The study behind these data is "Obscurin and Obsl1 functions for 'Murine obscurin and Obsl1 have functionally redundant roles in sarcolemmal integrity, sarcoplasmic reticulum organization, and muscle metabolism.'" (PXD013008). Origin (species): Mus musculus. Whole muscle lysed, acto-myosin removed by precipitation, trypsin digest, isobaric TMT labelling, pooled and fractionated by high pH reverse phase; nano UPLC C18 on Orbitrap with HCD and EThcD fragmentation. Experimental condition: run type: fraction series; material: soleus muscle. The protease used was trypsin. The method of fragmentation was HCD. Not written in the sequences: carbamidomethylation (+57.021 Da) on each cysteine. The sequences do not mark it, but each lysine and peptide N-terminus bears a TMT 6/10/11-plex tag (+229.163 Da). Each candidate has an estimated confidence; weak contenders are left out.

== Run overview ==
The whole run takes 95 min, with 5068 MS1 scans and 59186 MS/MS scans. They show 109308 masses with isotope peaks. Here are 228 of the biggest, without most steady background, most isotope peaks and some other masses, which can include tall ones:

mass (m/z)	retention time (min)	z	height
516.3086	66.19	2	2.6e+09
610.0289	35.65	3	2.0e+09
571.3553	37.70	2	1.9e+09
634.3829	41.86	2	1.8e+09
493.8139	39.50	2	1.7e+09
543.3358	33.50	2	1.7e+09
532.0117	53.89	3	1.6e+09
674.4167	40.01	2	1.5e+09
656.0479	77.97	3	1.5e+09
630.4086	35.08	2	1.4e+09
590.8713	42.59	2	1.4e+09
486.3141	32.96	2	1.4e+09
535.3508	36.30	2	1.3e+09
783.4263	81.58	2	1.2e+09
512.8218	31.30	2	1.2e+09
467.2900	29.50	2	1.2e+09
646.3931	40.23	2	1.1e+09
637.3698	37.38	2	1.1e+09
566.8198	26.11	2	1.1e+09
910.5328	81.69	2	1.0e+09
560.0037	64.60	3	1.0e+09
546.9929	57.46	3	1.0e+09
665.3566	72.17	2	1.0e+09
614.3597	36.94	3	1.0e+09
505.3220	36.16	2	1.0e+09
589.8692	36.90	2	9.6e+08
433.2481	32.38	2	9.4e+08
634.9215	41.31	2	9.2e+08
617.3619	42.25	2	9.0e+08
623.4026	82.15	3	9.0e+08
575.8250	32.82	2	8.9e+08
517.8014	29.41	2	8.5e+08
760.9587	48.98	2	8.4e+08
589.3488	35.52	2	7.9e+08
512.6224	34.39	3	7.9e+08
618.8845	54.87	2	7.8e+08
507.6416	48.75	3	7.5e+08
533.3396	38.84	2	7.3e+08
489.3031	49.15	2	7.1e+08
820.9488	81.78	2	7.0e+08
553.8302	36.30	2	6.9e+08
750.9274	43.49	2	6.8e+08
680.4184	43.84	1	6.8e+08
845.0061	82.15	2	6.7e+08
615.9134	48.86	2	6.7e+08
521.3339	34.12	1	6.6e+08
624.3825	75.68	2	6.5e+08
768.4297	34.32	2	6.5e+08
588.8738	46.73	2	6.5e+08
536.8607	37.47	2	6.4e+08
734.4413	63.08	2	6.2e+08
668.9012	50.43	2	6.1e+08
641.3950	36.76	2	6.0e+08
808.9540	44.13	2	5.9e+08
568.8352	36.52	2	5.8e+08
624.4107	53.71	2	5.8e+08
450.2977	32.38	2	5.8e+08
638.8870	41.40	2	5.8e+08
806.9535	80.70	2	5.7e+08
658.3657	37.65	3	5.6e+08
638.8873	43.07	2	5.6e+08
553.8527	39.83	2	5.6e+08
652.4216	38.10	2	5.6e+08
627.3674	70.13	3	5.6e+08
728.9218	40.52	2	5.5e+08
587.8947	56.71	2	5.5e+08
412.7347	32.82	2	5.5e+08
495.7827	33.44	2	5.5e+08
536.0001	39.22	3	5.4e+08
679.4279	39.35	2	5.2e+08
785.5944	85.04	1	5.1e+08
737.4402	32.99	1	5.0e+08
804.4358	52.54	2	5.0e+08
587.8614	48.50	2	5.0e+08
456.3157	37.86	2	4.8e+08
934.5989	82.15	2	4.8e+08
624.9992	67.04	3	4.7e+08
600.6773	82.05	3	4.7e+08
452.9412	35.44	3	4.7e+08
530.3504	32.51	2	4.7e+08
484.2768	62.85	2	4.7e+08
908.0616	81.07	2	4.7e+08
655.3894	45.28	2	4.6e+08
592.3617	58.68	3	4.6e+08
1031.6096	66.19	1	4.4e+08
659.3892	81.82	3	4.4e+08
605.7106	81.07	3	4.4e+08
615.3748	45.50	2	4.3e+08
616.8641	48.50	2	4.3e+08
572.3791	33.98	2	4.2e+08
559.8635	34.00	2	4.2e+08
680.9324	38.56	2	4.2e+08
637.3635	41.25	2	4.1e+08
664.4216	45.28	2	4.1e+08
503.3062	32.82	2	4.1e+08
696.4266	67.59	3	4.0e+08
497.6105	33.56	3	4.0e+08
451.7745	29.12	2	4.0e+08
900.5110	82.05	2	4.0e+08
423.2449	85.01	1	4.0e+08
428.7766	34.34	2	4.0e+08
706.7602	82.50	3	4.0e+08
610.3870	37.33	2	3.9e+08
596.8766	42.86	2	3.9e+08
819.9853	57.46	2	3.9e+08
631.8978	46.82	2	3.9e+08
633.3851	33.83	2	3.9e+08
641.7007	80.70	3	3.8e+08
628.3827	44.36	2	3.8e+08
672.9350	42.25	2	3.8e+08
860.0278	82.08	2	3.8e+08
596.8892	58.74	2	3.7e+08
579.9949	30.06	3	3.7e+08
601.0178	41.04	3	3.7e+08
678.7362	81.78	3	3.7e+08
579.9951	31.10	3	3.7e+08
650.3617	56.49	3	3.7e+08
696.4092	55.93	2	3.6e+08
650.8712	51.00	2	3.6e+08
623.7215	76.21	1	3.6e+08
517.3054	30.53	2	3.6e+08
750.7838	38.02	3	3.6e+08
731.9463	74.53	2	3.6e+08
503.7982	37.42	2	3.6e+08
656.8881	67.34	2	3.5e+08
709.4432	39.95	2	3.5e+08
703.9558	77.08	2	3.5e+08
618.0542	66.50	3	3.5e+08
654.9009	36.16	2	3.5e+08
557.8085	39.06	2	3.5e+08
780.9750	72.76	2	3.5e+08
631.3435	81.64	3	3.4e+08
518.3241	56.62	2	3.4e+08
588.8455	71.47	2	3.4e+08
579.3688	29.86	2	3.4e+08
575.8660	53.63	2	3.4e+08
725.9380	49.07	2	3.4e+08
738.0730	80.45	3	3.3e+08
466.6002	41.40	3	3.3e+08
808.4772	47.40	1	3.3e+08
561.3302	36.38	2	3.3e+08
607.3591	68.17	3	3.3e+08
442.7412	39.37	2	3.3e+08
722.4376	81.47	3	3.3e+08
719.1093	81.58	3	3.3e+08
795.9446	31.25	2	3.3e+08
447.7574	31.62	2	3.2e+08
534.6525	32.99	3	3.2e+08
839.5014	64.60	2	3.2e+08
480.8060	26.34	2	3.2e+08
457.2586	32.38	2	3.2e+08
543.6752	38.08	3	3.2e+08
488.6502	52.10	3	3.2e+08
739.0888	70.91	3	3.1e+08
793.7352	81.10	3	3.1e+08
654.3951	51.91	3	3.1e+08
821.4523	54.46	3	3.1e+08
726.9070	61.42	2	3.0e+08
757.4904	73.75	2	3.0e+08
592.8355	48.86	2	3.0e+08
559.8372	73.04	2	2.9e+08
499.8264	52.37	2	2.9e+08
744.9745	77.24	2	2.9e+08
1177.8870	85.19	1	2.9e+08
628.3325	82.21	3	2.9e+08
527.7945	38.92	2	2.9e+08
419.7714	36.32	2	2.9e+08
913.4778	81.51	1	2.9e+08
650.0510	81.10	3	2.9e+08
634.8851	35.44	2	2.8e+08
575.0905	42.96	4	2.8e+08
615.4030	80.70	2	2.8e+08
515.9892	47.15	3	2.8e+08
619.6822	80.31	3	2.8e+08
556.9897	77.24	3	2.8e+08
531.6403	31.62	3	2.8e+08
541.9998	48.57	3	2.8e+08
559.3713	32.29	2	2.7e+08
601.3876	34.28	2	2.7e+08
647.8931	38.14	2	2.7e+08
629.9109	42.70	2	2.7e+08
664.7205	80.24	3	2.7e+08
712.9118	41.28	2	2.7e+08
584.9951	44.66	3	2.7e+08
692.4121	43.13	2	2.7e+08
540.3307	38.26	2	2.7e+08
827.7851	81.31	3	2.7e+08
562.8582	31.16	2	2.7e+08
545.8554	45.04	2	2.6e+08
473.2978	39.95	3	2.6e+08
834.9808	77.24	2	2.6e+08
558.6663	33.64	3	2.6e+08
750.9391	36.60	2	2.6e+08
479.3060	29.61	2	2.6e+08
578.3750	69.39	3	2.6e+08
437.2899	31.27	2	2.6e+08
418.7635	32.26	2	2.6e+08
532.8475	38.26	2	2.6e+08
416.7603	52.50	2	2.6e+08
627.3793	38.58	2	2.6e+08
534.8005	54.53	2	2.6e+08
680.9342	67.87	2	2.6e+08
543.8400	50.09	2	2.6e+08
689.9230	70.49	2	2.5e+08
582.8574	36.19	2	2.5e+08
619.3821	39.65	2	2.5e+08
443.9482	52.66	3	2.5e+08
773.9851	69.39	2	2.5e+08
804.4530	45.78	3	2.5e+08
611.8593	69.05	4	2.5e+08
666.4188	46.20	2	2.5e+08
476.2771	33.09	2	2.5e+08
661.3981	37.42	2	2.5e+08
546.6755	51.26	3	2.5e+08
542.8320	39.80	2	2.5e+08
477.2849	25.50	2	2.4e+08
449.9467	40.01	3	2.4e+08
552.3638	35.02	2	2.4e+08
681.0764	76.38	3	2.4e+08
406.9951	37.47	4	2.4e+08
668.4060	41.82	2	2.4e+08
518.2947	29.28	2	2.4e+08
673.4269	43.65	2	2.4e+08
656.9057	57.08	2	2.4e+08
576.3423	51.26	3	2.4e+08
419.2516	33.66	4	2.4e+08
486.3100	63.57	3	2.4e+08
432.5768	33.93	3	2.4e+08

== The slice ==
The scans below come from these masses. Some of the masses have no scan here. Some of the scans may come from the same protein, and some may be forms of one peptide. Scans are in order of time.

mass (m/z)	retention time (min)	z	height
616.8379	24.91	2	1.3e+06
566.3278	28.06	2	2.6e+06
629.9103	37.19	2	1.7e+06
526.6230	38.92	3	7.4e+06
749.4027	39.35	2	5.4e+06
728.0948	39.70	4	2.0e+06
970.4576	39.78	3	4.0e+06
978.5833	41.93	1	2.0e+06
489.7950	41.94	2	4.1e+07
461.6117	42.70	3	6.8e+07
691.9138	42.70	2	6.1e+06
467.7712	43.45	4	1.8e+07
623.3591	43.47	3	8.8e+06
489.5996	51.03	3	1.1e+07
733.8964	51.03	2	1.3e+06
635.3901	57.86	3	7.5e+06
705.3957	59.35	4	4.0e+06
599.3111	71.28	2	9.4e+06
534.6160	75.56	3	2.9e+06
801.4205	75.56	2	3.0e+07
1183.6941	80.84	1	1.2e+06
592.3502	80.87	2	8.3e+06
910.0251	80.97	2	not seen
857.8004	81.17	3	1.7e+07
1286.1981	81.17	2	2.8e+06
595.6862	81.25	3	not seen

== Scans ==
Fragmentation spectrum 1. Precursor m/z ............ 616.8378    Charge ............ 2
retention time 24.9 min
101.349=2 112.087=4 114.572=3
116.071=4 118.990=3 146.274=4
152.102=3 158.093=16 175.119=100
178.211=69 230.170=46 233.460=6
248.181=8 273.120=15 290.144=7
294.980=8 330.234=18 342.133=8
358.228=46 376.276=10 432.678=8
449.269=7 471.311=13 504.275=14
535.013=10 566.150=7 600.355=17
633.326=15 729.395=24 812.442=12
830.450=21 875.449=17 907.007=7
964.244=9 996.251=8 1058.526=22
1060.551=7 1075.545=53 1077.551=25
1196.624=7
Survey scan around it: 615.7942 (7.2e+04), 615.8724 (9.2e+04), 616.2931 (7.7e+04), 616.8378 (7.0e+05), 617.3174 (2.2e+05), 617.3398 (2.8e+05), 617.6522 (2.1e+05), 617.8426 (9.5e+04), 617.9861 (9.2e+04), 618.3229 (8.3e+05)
Ions assigned: 112.087 [R-NH3 immonium], 158.093 [y1-NH3], 175.119 [y1], 230.170 [cleaved tag], 273.120 [y2-NH3], 290.144 [y2], 330.234 [a1], 358.228 [b1], 471.311 [b2], 504.275 [y4], 600.355 [b3], 633.326 [y5], 729.395 [b4], 812.442 [b5-H2O], 830.450 [b5], 875.449 [y7]
Possible sequences:
1) QIEETIDR 99%
Protein: Annexin A5 (Anxa5, P48036)

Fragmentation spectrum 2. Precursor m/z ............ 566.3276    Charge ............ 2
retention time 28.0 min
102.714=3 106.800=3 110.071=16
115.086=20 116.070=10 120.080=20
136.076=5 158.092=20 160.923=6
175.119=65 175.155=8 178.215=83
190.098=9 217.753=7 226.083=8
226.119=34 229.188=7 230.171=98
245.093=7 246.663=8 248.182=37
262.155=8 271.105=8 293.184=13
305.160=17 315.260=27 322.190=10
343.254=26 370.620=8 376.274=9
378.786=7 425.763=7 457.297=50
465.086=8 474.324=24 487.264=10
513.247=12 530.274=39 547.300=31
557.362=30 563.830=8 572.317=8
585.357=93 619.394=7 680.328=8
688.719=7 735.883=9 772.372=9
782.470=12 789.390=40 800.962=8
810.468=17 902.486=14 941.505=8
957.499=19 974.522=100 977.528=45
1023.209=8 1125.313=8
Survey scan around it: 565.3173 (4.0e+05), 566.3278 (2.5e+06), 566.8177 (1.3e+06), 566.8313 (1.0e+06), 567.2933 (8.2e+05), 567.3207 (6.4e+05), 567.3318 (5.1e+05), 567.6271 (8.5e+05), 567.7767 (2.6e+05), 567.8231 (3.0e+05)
Ions assigned: 120.080 [F immonium], 158.092 [y1-NH3], 175.119 [y1], 230.171 [cleaved tag], 305.160 [y2-NH3], 315.260 [a1], 322.190 [y2], 343.254 [b1], 457.297 [b2], 530.274 [y4-NH3], 547.300 [y4], 557.362 [a3], 585.357 [b3], 772.372 [y6-NH3], 782.470 [a5], 810.468 [b5]
Possible sequences:
1) INQPQFR 95%
Protein: Elongation factor 1-gamma (Eef1g, Q9D8N0)

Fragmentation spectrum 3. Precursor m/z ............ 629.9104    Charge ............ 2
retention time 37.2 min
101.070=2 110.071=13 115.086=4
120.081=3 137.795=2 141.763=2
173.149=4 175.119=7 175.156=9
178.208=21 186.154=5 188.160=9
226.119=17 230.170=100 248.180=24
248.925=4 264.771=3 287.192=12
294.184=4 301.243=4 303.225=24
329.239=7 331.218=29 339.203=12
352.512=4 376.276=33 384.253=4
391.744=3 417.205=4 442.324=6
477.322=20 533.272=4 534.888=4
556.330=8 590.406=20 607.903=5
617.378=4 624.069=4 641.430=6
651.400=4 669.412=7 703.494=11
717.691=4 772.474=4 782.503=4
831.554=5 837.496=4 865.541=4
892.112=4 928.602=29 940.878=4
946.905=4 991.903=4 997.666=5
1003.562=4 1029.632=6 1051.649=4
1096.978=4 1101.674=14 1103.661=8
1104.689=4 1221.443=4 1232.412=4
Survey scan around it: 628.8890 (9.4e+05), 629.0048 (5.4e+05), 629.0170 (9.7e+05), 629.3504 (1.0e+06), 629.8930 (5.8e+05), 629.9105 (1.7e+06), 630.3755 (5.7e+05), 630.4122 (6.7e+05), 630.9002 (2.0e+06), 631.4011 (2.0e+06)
Ions assigned: 101.070 [Q immonium], 230.170 [cleaved tag], 303.225 [a1], 331.218 [b1], 339.203 [internal-PQI], 376.276 [y1], 477.322 [y2], 556.330 [b3], 590.406 [y3], 651.400 [b4-H2O], 669.412 [b4], 703.494 [y4], 782.503 [b5], 831.554 [y5], 865.541 [b6-H2O], 928.602 [y6]
Possible sequences:
1) TPQILTK 99%
Protein: Damage-control phosphatase ARMT1 (Armt1, A6H630)

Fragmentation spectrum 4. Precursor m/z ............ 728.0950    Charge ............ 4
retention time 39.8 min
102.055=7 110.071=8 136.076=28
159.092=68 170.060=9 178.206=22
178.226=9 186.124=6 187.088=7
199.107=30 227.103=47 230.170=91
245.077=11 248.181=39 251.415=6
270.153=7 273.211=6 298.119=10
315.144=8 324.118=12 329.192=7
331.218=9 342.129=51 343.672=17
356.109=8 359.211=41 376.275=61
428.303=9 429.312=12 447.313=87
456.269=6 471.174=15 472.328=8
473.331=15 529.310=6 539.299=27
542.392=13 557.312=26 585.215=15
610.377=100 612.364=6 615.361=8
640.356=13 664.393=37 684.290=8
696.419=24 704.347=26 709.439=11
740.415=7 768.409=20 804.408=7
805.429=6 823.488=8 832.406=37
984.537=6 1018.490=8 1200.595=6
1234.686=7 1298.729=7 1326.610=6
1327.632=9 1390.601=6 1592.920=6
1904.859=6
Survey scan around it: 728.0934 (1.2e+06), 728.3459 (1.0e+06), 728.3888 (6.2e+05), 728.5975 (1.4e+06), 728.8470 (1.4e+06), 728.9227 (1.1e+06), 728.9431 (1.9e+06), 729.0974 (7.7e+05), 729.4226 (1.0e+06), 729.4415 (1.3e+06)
Ions assigned: 102.055 [E immonium], 136.076 [Y immonium], 159.092 [W immonium], 199.107 [internal-PT], 227.103 [internal-PE], 230.170 [cleaved tag], 245.077 [internal-ED], 315.144 [internal-QW], 324.118 [internal-EDP-H2O], 331.218 [a1], 342.129 [internal-EDP], 359.211 [b1], 376.275 [y1], 447.313 [y2], 456.269 [b2], 471.174 [internal-EDPE], 529.310 [a3], 539.299 [b3-H2O], 557.312 [b3], 585.215 [internal-PEDEN], 610.377 [y3], 704.347 [b4], 709.439 [y4], 768.409 [b5-CH4SO], 804.408 [a5], 823.488 [y5], 832.406 [b5], 1018.490 [b6], 1326.610 [b9-CH4SO], 1390.601 [b9]
Possible sequences:
1) EPTM(+15.99)QWQEDPEPEDENVYAK 99%
Protein: NADH dehydrogenase [ubiquinone] 1 beta subcomplex subunit 11, mitochondrial (Ndufb11, O09111)

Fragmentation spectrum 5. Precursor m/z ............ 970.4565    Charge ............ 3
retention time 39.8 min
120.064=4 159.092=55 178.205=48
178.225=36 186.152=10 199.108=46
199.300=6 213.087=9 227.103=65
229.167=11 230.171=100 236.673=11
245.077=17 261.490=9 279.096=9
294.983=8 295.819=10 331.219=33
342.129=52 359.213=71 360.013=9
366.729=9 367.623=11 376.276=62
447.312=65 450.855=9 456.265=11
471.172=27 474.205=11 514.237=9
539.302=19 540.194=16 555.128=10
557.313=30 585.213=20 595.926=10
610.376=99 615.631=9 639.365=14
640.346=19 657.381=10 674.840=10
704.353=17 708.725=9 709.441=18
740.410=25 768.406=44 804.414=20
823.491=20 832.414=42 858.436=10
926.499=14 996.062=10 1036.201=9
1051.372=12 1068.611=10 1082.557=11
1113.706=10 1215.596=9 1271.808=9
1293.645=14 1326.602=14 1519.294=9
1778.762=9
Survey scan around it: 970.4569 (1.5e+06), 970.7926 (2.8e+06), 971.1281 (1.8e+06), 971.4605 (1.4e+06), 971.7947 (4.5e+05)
The same neutral mass as scan 4, at another charge and at about the same time. Shared peaks include scan 4's b3, b4, b5, y1, y2, y3, y4 and y5.
Ions assigned: 159.092 [W immonium], 230.171 [cleaved tag], 331.219 [a1], 342.129 [internal-EDP], 359.213 [b1], 376.276 [y1], 447.312 [y2], 456.265 [b2], 471.172 [internal-EDPE], 474.205 [internal-PTM(+15.99)Q], 539.302 [b3-H2O], 557.313 [b3], 585.213 [internal-PEDEN], 610.376 [y3], 640.346 [b4-CH4SO], 704.353 [b4], 709.441 [y4], 768.406 [b5-CH4SO], 804.414 [a5], 823.491 [y5], 832.414 [b5], 1293.645 [y9]
Possible sequences:
1) EPTM(+15.99)QWQEDPEPEDENVYAK 99%
Protein: NADH dehydrogenase [ubiquinone] 1 beta subcomplex subunit 11, mitochondrial (Ndufb11, O09111)

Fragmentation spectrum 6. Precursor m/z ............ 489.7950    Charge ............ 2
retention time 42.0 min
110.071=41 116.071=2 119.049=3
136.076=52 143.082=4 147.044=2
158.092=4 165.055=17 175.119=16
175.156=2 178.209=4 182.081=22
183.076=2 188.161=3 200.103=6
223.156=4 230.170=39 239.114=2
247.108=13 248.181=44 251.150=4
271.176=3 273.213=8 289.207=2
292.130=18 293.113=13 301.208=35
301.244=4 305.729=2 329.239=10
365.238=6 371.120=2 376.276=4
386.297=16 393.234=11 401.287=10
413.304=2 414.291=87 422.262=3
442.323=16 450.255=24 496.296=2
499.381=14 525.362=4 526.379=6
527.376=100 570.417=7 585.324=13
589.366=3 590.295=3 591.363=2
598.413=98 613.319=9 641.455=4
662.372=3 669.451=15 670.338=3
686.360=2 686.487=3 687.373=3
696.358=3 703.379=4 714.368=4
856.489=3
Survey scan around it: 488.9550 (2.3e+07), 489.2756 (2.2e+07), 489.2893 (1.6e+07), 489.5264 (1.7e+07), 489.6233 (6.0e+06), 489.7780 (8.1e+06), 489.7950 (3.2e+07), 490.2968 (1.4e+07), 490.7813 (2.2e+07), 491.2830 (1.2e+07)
Ions assigned: 136.076 [Y immonium], 143.082 [internal-AA], 182.081 [y1], 200.103 [internal-AQ], 230.170 [cleaved tag], 273.213 [a1], 292.130 [y2-H2O], 293.113 [y2-NH3], 301.208 [b1], 386.297 [a2], 414.291 [b2], 499.381 [a3], 527.376 [b3], 570.417 [a4], 598.413 [b4], 641.455 [a5], 669.451 [b5]
Possible sequences:
1) ALIAAQY 98%
Protein: Elongation factor 1-gamma (Eef1g, Q9D8N0)

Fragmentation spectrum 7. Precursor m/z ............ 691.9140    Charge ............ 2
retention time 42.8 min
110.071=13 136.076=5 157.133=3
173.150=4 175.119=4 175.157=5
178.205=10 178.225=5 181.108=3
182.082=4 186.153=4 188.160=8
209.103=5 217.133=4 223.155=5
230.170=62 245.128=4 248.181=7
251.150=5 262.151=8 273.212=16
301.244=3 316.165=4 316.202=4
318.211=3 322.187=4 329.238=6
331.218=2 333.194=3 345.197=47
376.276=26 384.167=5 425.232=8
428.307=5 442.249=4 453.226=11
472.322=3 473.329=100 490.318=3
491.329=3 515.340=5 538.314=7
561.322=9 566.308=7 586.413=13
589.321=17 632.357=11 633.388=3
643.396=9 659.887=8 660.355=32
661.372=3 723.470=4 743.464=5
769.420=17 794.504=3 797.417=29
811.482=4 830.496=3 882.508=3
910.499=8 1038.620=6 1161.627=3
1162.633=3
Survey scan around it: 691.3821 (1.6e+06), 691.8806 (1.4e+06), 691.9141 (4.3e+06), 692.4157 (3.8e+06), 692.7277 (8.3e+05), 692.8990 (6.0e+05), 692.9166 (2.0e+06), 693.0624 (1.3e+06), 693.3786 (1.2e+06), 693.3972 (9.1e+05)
Ions assigned: 110.071 [H immonium], 181.108 [internal-AH-CO], 209.103 [internal-AH], 217.133 [internal-PF-CO], 223.155 [internal-HL-CO], 230.170 [cleaved tag], 245.128 [internal-PF], 251.150 [internal-HL], 316.165 [internal-PFA], 322.187 [internal-AHL], 345.197 [b1], 376.276 [y1], 442.249 [b2], 453.226 [internal-PFAH], 473.329 [y2], 561.322 [a3], 566.308 [internal-PFAHL], 586.413 [y3], 589.321 [b3], 632.357 [a4], 660.355 [b4], 723.470 [y4], 769.420 [a5], 794.504 [y5], 797.417 [b5], 882.508 [a6], 910.499 [b6], 1038.620 [y7]
Possible sequences:
1) DPFAHLPK 99%
Protein: Elongation factor 1-gamma (Eef1g, Q9D8N0)

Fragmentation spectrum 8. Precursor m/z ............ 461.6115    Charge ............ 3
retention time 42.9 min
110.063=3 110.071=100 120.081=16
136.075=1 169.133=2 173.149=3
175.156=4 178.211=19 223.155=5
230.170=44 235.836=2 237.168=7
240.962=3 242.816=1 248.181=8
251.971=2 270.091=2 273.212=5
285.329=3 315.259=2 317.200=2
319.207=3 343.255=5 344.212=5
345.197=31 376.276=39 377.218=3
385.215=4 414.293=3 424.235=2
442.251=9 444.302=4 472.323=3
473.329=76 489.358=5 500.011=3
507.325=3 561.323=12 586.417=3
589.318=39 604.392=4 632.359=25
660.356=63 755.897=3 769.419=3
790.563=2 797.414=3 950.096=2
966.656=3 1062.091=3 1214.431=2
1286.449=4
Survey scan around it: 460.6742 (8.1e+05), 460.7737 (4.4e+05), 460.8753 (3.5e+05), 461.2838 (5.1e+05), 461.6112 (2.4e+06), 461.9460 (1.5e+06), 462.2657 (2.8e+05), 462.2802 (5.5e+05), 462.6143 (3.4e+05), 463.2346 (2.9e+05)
The same neutral mass as scan 7, at another charge and at about the same time. Recurring here: scan 7's b1, b2, b3, b4, b5, y1, y2 and y3.
Ions assigned: 110.071 [H immonium], 120.081 [F immonium], 230.170 [cleaved tag], 237.168 [y2++], 317.200 [a1], 345.197 [b1], 376.276 [y1], 424.235 [b2-H2O], 442.251 [b2], 473.329 [y2], 561.323 [a3], 586.417 [y3], 589.318 [b3], 632.359 [a4], 660.356 [b4], 769.419 [a5], 797.414 [b5]
Possible sequences:
1) DPFAHLPK 99%
Protein: Elongation factor 1-gamma (Eef1g, Q9D8N0)

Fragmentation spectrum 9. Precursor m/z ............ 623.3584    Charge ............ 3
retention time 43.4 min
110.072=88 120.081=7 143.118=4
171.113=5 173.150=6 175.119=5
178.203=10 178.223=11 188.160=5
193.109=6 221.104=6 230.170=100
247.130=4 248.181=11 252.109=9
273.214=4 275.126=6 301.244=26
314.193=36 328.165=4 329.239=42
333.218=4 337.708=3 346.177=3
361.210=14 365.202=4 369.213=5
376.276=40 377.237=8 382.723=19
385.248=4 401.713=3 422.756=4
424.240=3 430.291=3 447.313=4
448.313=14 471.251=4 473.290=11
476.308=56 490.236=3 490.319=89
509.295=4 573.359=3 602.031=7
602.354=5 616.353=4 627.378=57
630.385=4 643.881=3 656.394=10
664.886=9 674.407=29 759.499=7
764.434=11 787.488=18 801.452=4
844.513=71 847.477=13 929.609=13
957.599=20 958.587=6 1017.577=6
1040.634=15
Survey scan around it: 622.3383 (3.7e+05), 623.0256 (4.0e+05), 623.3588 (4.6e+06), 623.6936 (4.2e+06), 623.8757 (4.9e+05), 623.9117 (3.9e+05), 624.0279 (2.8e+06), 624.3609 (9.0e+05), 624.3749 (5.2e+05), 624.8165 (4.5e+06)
Ions assigned: 110.072 [H immonium], 120.081 [F immonium], 143.118 [internal-LG-CO], 171.113 [internal-LG], 230.170 [cleaved tag], 247.130 [internal-HH-CO], 252.109 [internal-HN], 275.126 [internal-HH], 301.244 [a1], 314.193 [y3++], 328.165 [internal-FPT-H2O], 329.239 [b1], 346.177 [internal-FPT], 369.213 [internal-PTLG], 376.276 [y1], 382.723 [y4++], 385.248 [internal-TLGI], 448.313 [a2], 473.290 [y2-NH3], 476.308 [b2], 490.319 [y2], 573.359 [b3], 627.378 [y3], 656.394 [b4-H2O], 674.407 [b4], 759.499 [a5], 764.434 [y4], 787.488 [b5], 844.513 [b6], 847.477 [y5-CH4SO], 929.609 [a7], 957.599 [b7], 1017.577 [y7-CH4SO], 1040.634 [b8-CH4SO]
Possible sequences:
1) VFPTLGIM(+15.99)HHNK 99%
Protein: Elongation factor 1-gamma (Eef1g, Q9D8N0)

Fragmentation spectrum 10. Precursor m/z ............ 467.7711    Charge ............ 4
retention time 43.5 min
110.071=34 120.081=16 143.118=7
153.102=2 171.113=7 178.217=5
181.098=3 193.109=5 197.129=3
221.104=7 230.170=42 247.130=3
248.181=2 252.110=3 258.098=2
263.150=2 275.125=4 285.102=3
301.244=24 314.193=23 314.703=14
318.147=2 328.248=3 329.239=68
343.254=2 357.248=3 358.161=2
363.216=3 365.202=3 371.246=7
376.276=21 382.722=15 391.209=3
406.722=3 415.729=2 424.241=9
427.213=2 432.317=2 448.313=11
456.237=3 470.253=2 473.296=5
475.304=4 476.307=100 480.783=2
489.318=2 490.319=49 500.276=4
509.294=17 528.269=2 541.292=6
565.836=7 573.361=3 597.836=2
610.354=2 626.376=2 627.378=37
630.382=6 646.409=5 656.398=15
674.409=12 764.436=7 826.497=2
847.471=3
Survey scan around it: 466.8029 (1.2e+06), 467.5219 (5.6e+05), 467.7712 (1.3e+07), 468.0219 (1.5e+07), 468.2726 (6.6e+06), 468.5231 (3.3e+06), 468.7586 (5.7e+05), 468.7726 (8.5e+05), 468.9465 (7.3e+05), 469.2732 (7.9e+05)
The same neutral mass as scan 9, in a different charge state and at about the same time. The peaks in common include scan 9's b3, b4, y1, y2, y3, y3++, y4 and y4++.
Ions assigned: 110.071 [H immonium], 120.081 [F immonium], 143.118 [internal-LG-CO], 171.113 [internal-LG], 230.170 [cleaved tag], 247.130 [internal-HH-CO], 252.110 [internal-HN], 275.125 [internal-HH], 285.102 [internal-M(+15.99)H], 301.244 [a1], 314.193 [y3++], 318.147 [internal-GIM(+15.99)], 329.239 [b1], 376.276 [y1], 382.722 [y4++], 424.241 [y5-CH4SO++], 448.313 [a2], 456.237 [y5++], 473.296 [y2-NH3], 476.307 [b2], 490.319 [y2], 509.294 [y7-CH4SO++], 541.292 [y7++], 565.836 [y8-CH4SO++], 573.361 [b3], 597.836 [y8++], 610.354 [y3-NH3], 627.378 [y3], 646.409 [a4], 656.398 [b4-H2O], 674.409 [b4], 764.436 [y4], 826.497 [b6-H2O], 847.471 [y5-CH4SO]
Possible sequences:
1) VFPTLGIM(+15.99)HHNK 99%
Protein: Elongation factor 1-gamma (Eef1g, Q9D8N0)

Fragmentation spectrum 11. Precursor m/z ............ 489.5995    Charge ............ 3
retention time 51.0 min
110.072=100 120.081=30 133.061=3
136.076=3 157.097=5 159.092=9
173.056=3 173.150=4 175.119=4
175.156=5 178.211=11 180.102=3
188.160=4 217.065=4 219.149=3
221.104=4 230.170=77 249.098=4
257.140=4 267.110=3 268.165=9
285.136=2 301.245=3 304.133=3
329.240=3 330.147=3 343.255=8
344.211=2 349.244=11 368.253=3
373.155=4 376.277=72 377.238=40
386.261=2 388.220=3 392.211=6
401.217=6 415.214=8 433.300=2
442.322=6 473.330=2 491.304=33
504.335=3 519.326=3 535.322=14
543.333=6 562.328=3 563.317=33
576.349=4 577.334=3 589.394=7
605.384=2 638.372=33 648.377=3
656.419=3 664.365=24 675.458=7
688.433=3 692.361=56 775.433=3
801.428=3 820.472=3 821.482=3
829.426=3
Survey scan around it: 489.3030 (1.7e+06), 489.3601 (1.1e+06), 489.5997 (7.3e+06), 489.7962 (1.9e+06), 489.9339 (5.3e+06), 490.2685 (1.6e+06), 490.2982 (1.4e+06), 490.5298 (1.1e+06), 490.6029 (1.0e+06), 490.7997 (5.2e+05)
Ions assigned: 110.072 [H immonium], 120.081 [F immonium], 159.092 [W immonium], 230.170 [cleaved tag], 249.098 [internal-EH-H2O], 257.140 [internal-HF-CO], 267.110 [internal-EH], 285.136 [internal-HF], 349.244 [a1], 376.277 [y1], 377.238 [b1], 388.220 [y4++], 415.214 [b4++], 491.304 [y2], 535.322 [a2], 563.317 [b2], 638.372 [y3], 664.365 [a3], 692.361 [b3], 775.433 [y4], 801.428 [a4], 829.426 [b4]
Possible sequences:
1) FWEHFDK 99%
Protein: Elongation factor 1-gamma (Eef1g, Q9D8N0)

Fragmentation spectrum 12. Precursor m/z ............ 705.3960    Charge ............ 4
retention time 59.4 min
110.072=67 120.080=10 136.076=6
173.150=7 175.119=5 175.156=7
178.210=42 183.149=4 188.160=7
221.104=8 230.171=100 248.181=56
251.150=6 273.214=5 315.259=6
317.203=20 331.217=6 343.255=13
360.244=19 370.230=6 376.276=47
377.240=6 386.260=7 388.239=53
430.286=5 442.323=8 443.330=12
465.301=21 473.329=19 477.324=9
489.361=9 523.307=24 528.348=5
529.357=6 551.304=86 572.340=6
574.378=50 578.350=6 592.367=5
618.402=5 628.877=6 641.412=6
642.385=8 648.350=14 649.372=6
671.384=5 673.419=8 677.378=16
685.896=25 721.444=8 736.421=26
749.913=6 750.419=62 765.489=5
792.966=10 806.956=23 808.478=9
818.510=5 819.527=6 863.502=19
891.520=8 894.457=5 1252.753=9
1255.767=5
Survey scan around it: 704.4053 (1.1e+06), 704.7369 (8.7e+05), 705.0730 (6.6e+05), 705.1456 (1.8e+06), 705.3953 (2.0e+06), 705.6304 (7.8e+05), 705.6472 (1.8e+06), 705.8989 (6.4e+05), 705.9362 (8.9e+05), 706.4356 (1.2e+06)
Ions assigned: 110.072 [H immonium], 120.080 [F immonium], 230.171 [cleaved tag], 376.276 [y1], 386.260 [b2], 465.301 [b4++], 477.324 [y2], 572.340 [b3], 574.378 [y3], 578.350 [b6++], 628.877 [b7++], 677.378 [b8-NH3++], 685.896 [b8++], 721.444 [y4], 750.419 [b9++], 806.956 [b10++], 808.478 [y5], 863.502 [b11++], 891.520 [y6-CH4SO]
Possible sequences:
1) GVWKPETNEILHM(+15.99)SFPTK at M+1 98%
Protein: Trimeric intracellular cation channel type A (Tmem38a, Q3TMP8)

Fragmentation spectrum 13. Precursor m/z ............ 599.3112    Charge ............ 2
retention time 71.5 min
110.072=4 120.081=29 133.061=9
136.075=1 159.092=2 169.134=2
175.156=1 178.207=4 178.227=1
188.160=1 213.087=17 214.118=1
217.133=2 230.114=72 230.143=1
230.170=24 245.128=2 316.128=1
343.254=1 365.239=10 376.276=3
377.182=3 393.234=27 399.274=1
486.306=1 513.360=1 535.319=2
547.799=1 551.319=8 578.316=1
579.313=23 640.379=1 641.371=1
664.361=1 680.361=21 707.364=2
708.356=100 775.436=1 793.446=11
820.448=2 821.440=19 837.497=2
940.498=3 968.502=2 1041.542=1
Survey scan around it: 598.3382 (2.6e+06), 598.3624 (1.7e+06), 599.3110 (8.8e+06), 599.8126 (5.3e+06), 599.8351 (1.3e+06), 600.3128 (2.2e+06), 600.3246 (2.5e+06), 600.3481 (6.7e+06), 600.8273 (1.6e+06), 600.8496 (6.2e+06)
Ions assigned: 120.081 [F immonium], 133.061 [y1], 136.075 [Y immonium], 159.092 [W immonium], 213.087 [y2-NH3], 217.133 [internal-FP-CO], 230.114 [y2], 230.170 [cleaved tag], 245.128 [internal-FP], 316.128 [internal-WE], 365.239 [a1], 377.182 [y3], 393.234 [b1], 551.319 [a2], 579.313 [b2], 680.361 [a3], 708.356 [b3], 793.446 [a4], 821.440 [b4], 968.502 [b5]
Possible sequences:
1) YWEIFPN 98%
Protein: Decorin (Dcn, P28654)

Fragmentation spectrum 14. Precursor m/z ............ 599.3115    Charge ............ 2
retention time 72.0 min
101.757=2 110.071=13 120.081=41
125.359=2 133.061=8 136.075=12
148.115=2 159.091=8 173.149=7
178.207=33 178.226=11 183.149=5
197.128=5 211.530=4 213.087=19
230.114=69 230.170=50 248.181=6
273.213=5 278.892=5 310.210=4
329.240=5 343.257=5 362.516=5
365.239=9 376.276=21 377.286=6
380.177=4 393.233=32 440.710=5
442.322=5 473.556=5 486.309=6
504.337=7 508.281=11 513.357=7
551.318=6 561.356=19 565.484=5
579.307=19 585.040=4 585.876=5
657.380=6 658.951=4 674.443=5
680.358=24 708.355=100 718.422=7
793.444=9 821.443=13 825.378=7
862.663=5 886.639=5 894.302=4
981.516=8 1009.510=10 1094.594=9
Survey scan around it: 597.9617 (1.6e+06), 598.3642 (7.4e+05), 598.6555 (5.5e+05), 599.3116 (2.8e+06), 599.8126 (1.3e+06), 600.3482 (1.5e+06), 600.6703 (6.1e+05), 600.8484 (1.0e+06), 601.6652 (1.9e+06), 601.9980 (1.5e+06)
The same precursor as scan 13. Shared peaks include that scan's b1, b2, b3, b4, y1 and y2.
Ions assigned: 120.081 [F immonium], 133.061 [y1], 136.075 [Y immonium], 159.091 [W immonium], 213.087 [y2-NH3], 230.114 [y2], 230.170 [cleaved tag], 365.239 [a1], 393.233 [b1], 551.318 [a2], 579.307 [b2], 680.358 [a3], 708.355 [b3], 793.444 [a4], 821.443 [b4]
Possible sequences:
1) YWEIFPN 98%
Protein: Decorin (Dcn, P28654)

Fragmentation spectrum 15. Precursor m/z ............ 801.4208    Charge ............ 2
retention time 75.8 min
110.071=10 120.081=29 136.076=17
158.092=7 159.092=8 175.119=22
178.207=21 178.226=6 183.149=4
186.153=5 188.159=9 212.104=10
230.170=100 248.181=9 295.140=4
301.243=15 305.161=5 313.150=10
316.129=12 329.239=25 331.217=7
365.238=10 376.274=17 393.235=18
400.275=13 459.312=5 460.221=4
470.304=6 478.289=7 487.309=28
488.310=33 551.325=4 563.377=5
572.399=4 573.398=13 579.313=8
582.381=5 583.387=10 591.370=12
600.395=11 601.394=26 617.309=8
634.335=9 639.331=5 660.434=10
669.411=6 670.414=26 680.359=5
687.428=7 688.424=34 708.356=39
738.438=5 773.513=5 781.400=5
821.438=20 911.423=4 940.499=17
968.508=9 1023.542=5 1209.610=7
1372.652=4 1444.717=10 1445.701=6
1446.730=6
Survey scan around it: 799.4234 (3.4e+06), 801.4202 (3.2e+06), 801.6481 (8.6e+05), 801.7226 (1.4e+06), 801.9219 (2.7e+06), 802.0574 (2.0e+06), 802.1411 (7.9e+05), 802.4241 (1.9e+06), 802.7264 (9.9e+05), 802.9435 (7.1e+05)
Relative to scan 14, this peptide measures about 404.22 Da heavier. Recurring here: scan 14's b1, b2, b3 and b4. Moved by the same mass: that scan's y2 to 634.335 (y5 here).
Ions assigned: 120.081 [F immonium], 136.076 [Y immonium], 158.092 [y1-NH3], 159.092 [W immonium], 175.119 [y1], 230.170 [cleaved tag], 295.140 [internal-PNT-H2O], 305.161 [y2-NH3], 313.150 [internal-PNT], 365.238 [a1], 393.235 [b1], 460.221 [internal-FPNT], 579.313 [b2], 617.309 [y5-NH3], 634.335 [y5], 680.359 [a3], 708.356 [b3], 781.400 [y6], 821.438 [b4], 968.508 [b5], 1209.610 [y9]
Possible sequences:
1) YWEIFPNTFR 99%
Protein: Decorin (Dcn, P28654)

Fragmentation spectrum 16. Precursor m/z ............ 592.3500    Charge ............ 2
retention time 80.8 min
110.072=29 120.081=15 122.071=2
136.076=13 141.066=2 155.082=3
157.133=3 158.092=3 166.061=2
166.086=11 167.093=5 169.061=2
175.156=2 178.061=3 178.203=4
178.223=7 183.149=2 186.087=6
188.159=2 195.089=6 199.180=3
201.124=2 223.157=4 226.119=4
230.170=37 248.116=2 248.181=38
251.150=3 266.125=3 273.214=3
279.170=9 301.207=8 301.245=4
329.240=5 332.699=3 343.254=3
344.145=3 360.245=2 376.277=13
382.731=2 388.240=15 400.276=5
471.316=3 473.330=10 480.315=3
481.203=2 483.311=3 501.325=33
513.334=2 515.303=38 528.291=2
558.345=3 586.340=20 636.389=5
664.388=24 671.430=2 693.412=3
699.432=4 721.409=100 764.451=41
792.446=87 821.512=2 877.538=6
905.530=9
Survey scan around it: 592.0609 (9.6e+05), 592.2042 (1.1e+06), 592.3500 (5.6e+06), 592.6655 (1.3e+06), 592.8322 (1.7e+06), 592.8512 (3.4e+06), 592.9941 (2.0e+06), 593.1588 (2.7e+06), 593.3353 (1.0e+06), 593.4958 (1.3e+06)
Ions assigned: 120.081 [F immonium], 136.076 [Y immonium], 166.086 [y1], 201.124 [internal-SL], 230.170 [cleaved tag], 273.214 [a1], 279.170 [y2], 301.207 [b1], 360.245 [a2], 388.240 [b2], 473.330 [a3], 483.311 [b3-H2O], 501.325 [b3], 636.389 [a4], 664.388 [b4], 693.412 [a5], 721.409 [b5], 764.451 [a6], 792.446 [b6], 877.538 [a7], 905.530 [b7]
Possible sequences:
1) ASLYGAILF 99%
Protein: Trimeric intracellular cation channel type A (Tmem38a, Q3TMP8)

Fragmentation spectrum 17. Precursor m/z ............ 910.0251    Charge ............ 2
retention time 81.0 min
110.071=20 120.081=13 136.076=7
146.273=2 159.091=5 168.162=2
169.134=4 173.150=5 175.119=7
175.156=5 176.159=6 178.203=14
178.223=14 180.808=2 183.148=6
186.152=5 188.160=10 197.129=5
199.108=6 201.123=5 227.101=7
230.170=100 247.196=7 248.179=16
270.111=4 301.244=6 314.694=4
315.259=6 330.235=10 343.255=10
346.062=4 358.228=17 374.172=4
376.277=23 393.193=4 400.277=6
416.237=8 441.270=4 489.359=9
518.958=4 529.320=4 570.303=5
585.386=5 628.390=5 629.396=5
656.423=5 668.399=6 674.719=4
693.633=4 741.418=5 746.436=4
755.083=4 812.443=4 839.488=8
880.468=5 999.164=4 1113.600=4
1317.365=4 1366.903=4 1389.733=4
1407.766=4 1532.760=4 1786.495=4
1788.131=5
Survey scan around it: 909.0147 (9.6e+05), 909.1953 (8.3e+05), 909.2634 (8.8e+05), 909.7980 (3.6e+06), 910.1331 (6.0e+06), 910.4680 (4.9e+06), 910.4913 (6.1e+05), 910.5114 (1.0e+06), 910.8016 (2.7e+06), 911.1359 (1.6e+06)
Ions assigned: nothing assigned
Possible sequences: no confident match

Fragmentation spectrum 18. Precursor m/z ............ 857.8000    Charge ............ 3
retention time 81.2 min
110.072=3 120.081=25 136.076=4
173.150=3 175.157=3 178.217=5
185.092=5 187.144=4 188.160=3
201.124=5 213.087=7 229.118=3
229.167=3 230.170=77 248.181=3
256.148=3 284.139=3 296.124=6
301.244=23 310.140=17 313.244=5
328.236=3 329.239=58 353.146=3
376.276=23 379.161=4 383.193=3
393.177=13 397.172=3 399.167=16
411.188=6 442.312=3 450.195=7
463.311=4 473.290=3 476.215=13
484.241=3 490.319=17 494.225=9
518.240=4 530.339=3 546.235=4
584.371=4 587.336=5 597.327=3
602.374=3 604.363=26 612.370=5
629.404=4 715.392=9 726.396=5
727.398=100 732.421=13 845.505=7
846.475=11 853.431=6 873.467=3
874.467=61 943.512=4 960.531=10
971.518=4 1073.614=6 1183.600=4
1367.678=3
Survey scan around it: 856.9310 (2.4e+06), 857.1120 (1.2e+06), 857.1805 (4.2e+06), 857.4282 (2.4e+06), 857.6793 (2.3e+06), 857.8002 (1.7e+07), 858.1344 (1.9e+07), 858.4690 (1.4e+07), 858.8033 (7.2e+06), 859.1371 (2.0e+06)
Ions assigned: 120.081 [F immonium], 185.092 [internal-PD-CO], 201.124 [internal-LD-CO], 213.087 [internal-PD], 229.118 [internal-LD], 230.170 [cleaved tag], 284.139 [internal-PW], 301.244 [a1], 310.140 [internal-PPD], 329.239 [b1], 376.276 [y1], 399.167 [internal-PWD], 411.188 [internal-PPDT], 473.290 [y2-NH3], 490.319 [y2], 546.235 [internal-PWDF], 584.371 [a3], 587.336 [y3-NH3], 604.363 [y3], 612.370 [b3], 715.392 [y4-NH3], 727.398 [b4], 732.421 [y4], 845.505 [y5], 846.475 [a5], 874.467 [b5], 943.512 [y6-NH3], 960.531 [y6], 971.518 [b6], 1073.614 [y7], 1183.600 [b8], 1367.678 [b10-H2O]
Possible sequences:
1) VPWDFPPDTTLLDLQNNK 99%
Protein: Decorin (Dcn, P28654)

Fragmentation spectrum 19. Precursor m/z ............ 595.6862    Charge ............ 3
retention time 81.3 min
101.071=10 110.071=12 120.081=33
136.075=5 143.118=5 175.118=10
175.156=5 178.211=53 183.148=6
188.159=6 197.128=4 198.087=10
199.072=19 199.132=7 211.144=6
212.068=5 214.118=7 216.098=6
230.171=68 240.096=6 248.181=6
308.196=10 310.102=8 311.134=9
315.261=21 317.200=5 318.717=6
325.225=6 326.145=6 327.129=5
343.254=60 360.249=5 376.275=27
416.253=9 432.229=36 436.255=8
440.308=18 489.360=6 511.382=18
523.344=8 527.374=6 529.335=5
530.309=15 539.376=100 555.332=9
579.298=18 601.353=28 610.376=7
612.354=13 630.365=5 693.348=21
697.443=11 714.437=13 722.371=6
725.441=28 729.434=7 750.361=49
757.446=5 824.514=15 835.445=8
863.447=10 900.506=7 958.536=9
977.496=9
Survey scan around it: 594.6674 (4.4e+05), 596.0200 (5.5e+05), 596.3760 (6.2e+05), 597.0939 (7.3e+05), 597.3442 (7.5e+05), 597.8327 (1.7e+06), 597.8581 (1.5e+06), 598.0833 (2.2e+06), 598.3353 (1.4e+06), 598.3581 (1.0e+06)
Ions assigned: 101.071 [Q immonium], 175.118 [y1], 230.171 [cleaved tag], 436.255 [y7++], 530.309 [b4], 601.353 [b5], 714.437 [b6], 958.536 [y8]
Possible sequences:
1) GSGVALLSNVEQLLR 75%
Protein: Trimeric intracellular cation channel type A (Tmem38a, Q3TMP8), if the peptide is right

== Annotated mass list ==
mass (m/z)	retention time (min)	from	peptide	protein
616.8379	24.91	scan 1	QIEETIDR	Anxa5
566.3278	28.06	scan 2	INQPQFR	Eef1g
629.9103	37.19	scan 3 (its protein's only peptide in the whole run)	TPQILTK	Armt1 (rests on one peptide)
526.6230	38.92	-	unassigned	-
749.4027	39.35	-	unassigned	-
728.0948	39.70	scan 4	EPTM(+15.99)QWQEDPEPEDENVYAK	Ndufb11
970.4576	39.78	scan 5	EPTM(+15.99)QWQEDPEPEDENVYAK	Ndufb11
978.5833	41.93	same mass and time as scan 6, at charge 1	ALIAAQY	Eef1g
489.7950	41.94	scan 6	ALIAAQY	Eef1g
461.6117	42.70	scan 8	DPFAHLPK	Eef1g
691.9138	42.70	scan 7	DPFAHLPK	Eef1g
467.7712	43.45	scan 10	VFPTLGIM(+15.99)HHNK	Eef1g
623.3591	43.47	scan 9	VFPTLGIM(+15.99)HHNK	Eef1g
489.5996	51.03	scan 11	FWEHFDK	Eef1g
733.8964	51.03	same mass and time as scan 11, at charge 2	FWEHFDK	Eef1g
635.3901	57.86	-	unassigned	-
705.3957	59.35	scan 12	GVWKPETNEILHM(+15.99)SFPTK at M+1	Tmem38a
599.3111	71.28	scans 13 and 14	YWEIFPN	Dcn
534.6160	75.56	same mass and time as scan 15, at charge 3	YWEIFPNTFR	Dcn
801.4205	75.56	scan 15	YWEIFPNTFR	Dcn
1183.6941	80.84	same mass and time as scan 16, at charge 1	ASLYGAILF	Tmem38a
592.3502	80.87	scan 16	ASLYGAILF	Tmem38a
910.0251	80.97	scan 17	unassigned	-
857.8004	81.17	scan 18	VPWDFPPDTTLLDLQNNK	Dcn
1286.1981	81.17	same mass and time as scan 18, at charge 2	VPWDFPPDTTLLDLQNNK	Dcn
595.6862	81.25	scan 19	GSGVALLSNVEQLLR (uncertain)	Tmem38a, if the peptide is right

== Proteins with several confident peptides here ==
- Scans 2, 6, 7, 8, 9, 10 and 11: 5 peptides of Elongation factor 1-gamma (Eef1g, Q9D8N0). These scans cover residues 18-24, 114-125, 195-201, 278-285 and 310-316 of its 437 residues.
- Scans 12 and 16: 2 peptides of Trimeric intracellular cation channel type A (Tmem38a, Q3TMP8). These scans cover residues 171-197 of its 298 residues. Scan 19 may belong here too.
- Scans 13, 14, 15 and 18: 3 peptides of Decorin (Dcn, P28654). These scans cover residues 70-87 and 331-340 of its 354 residues.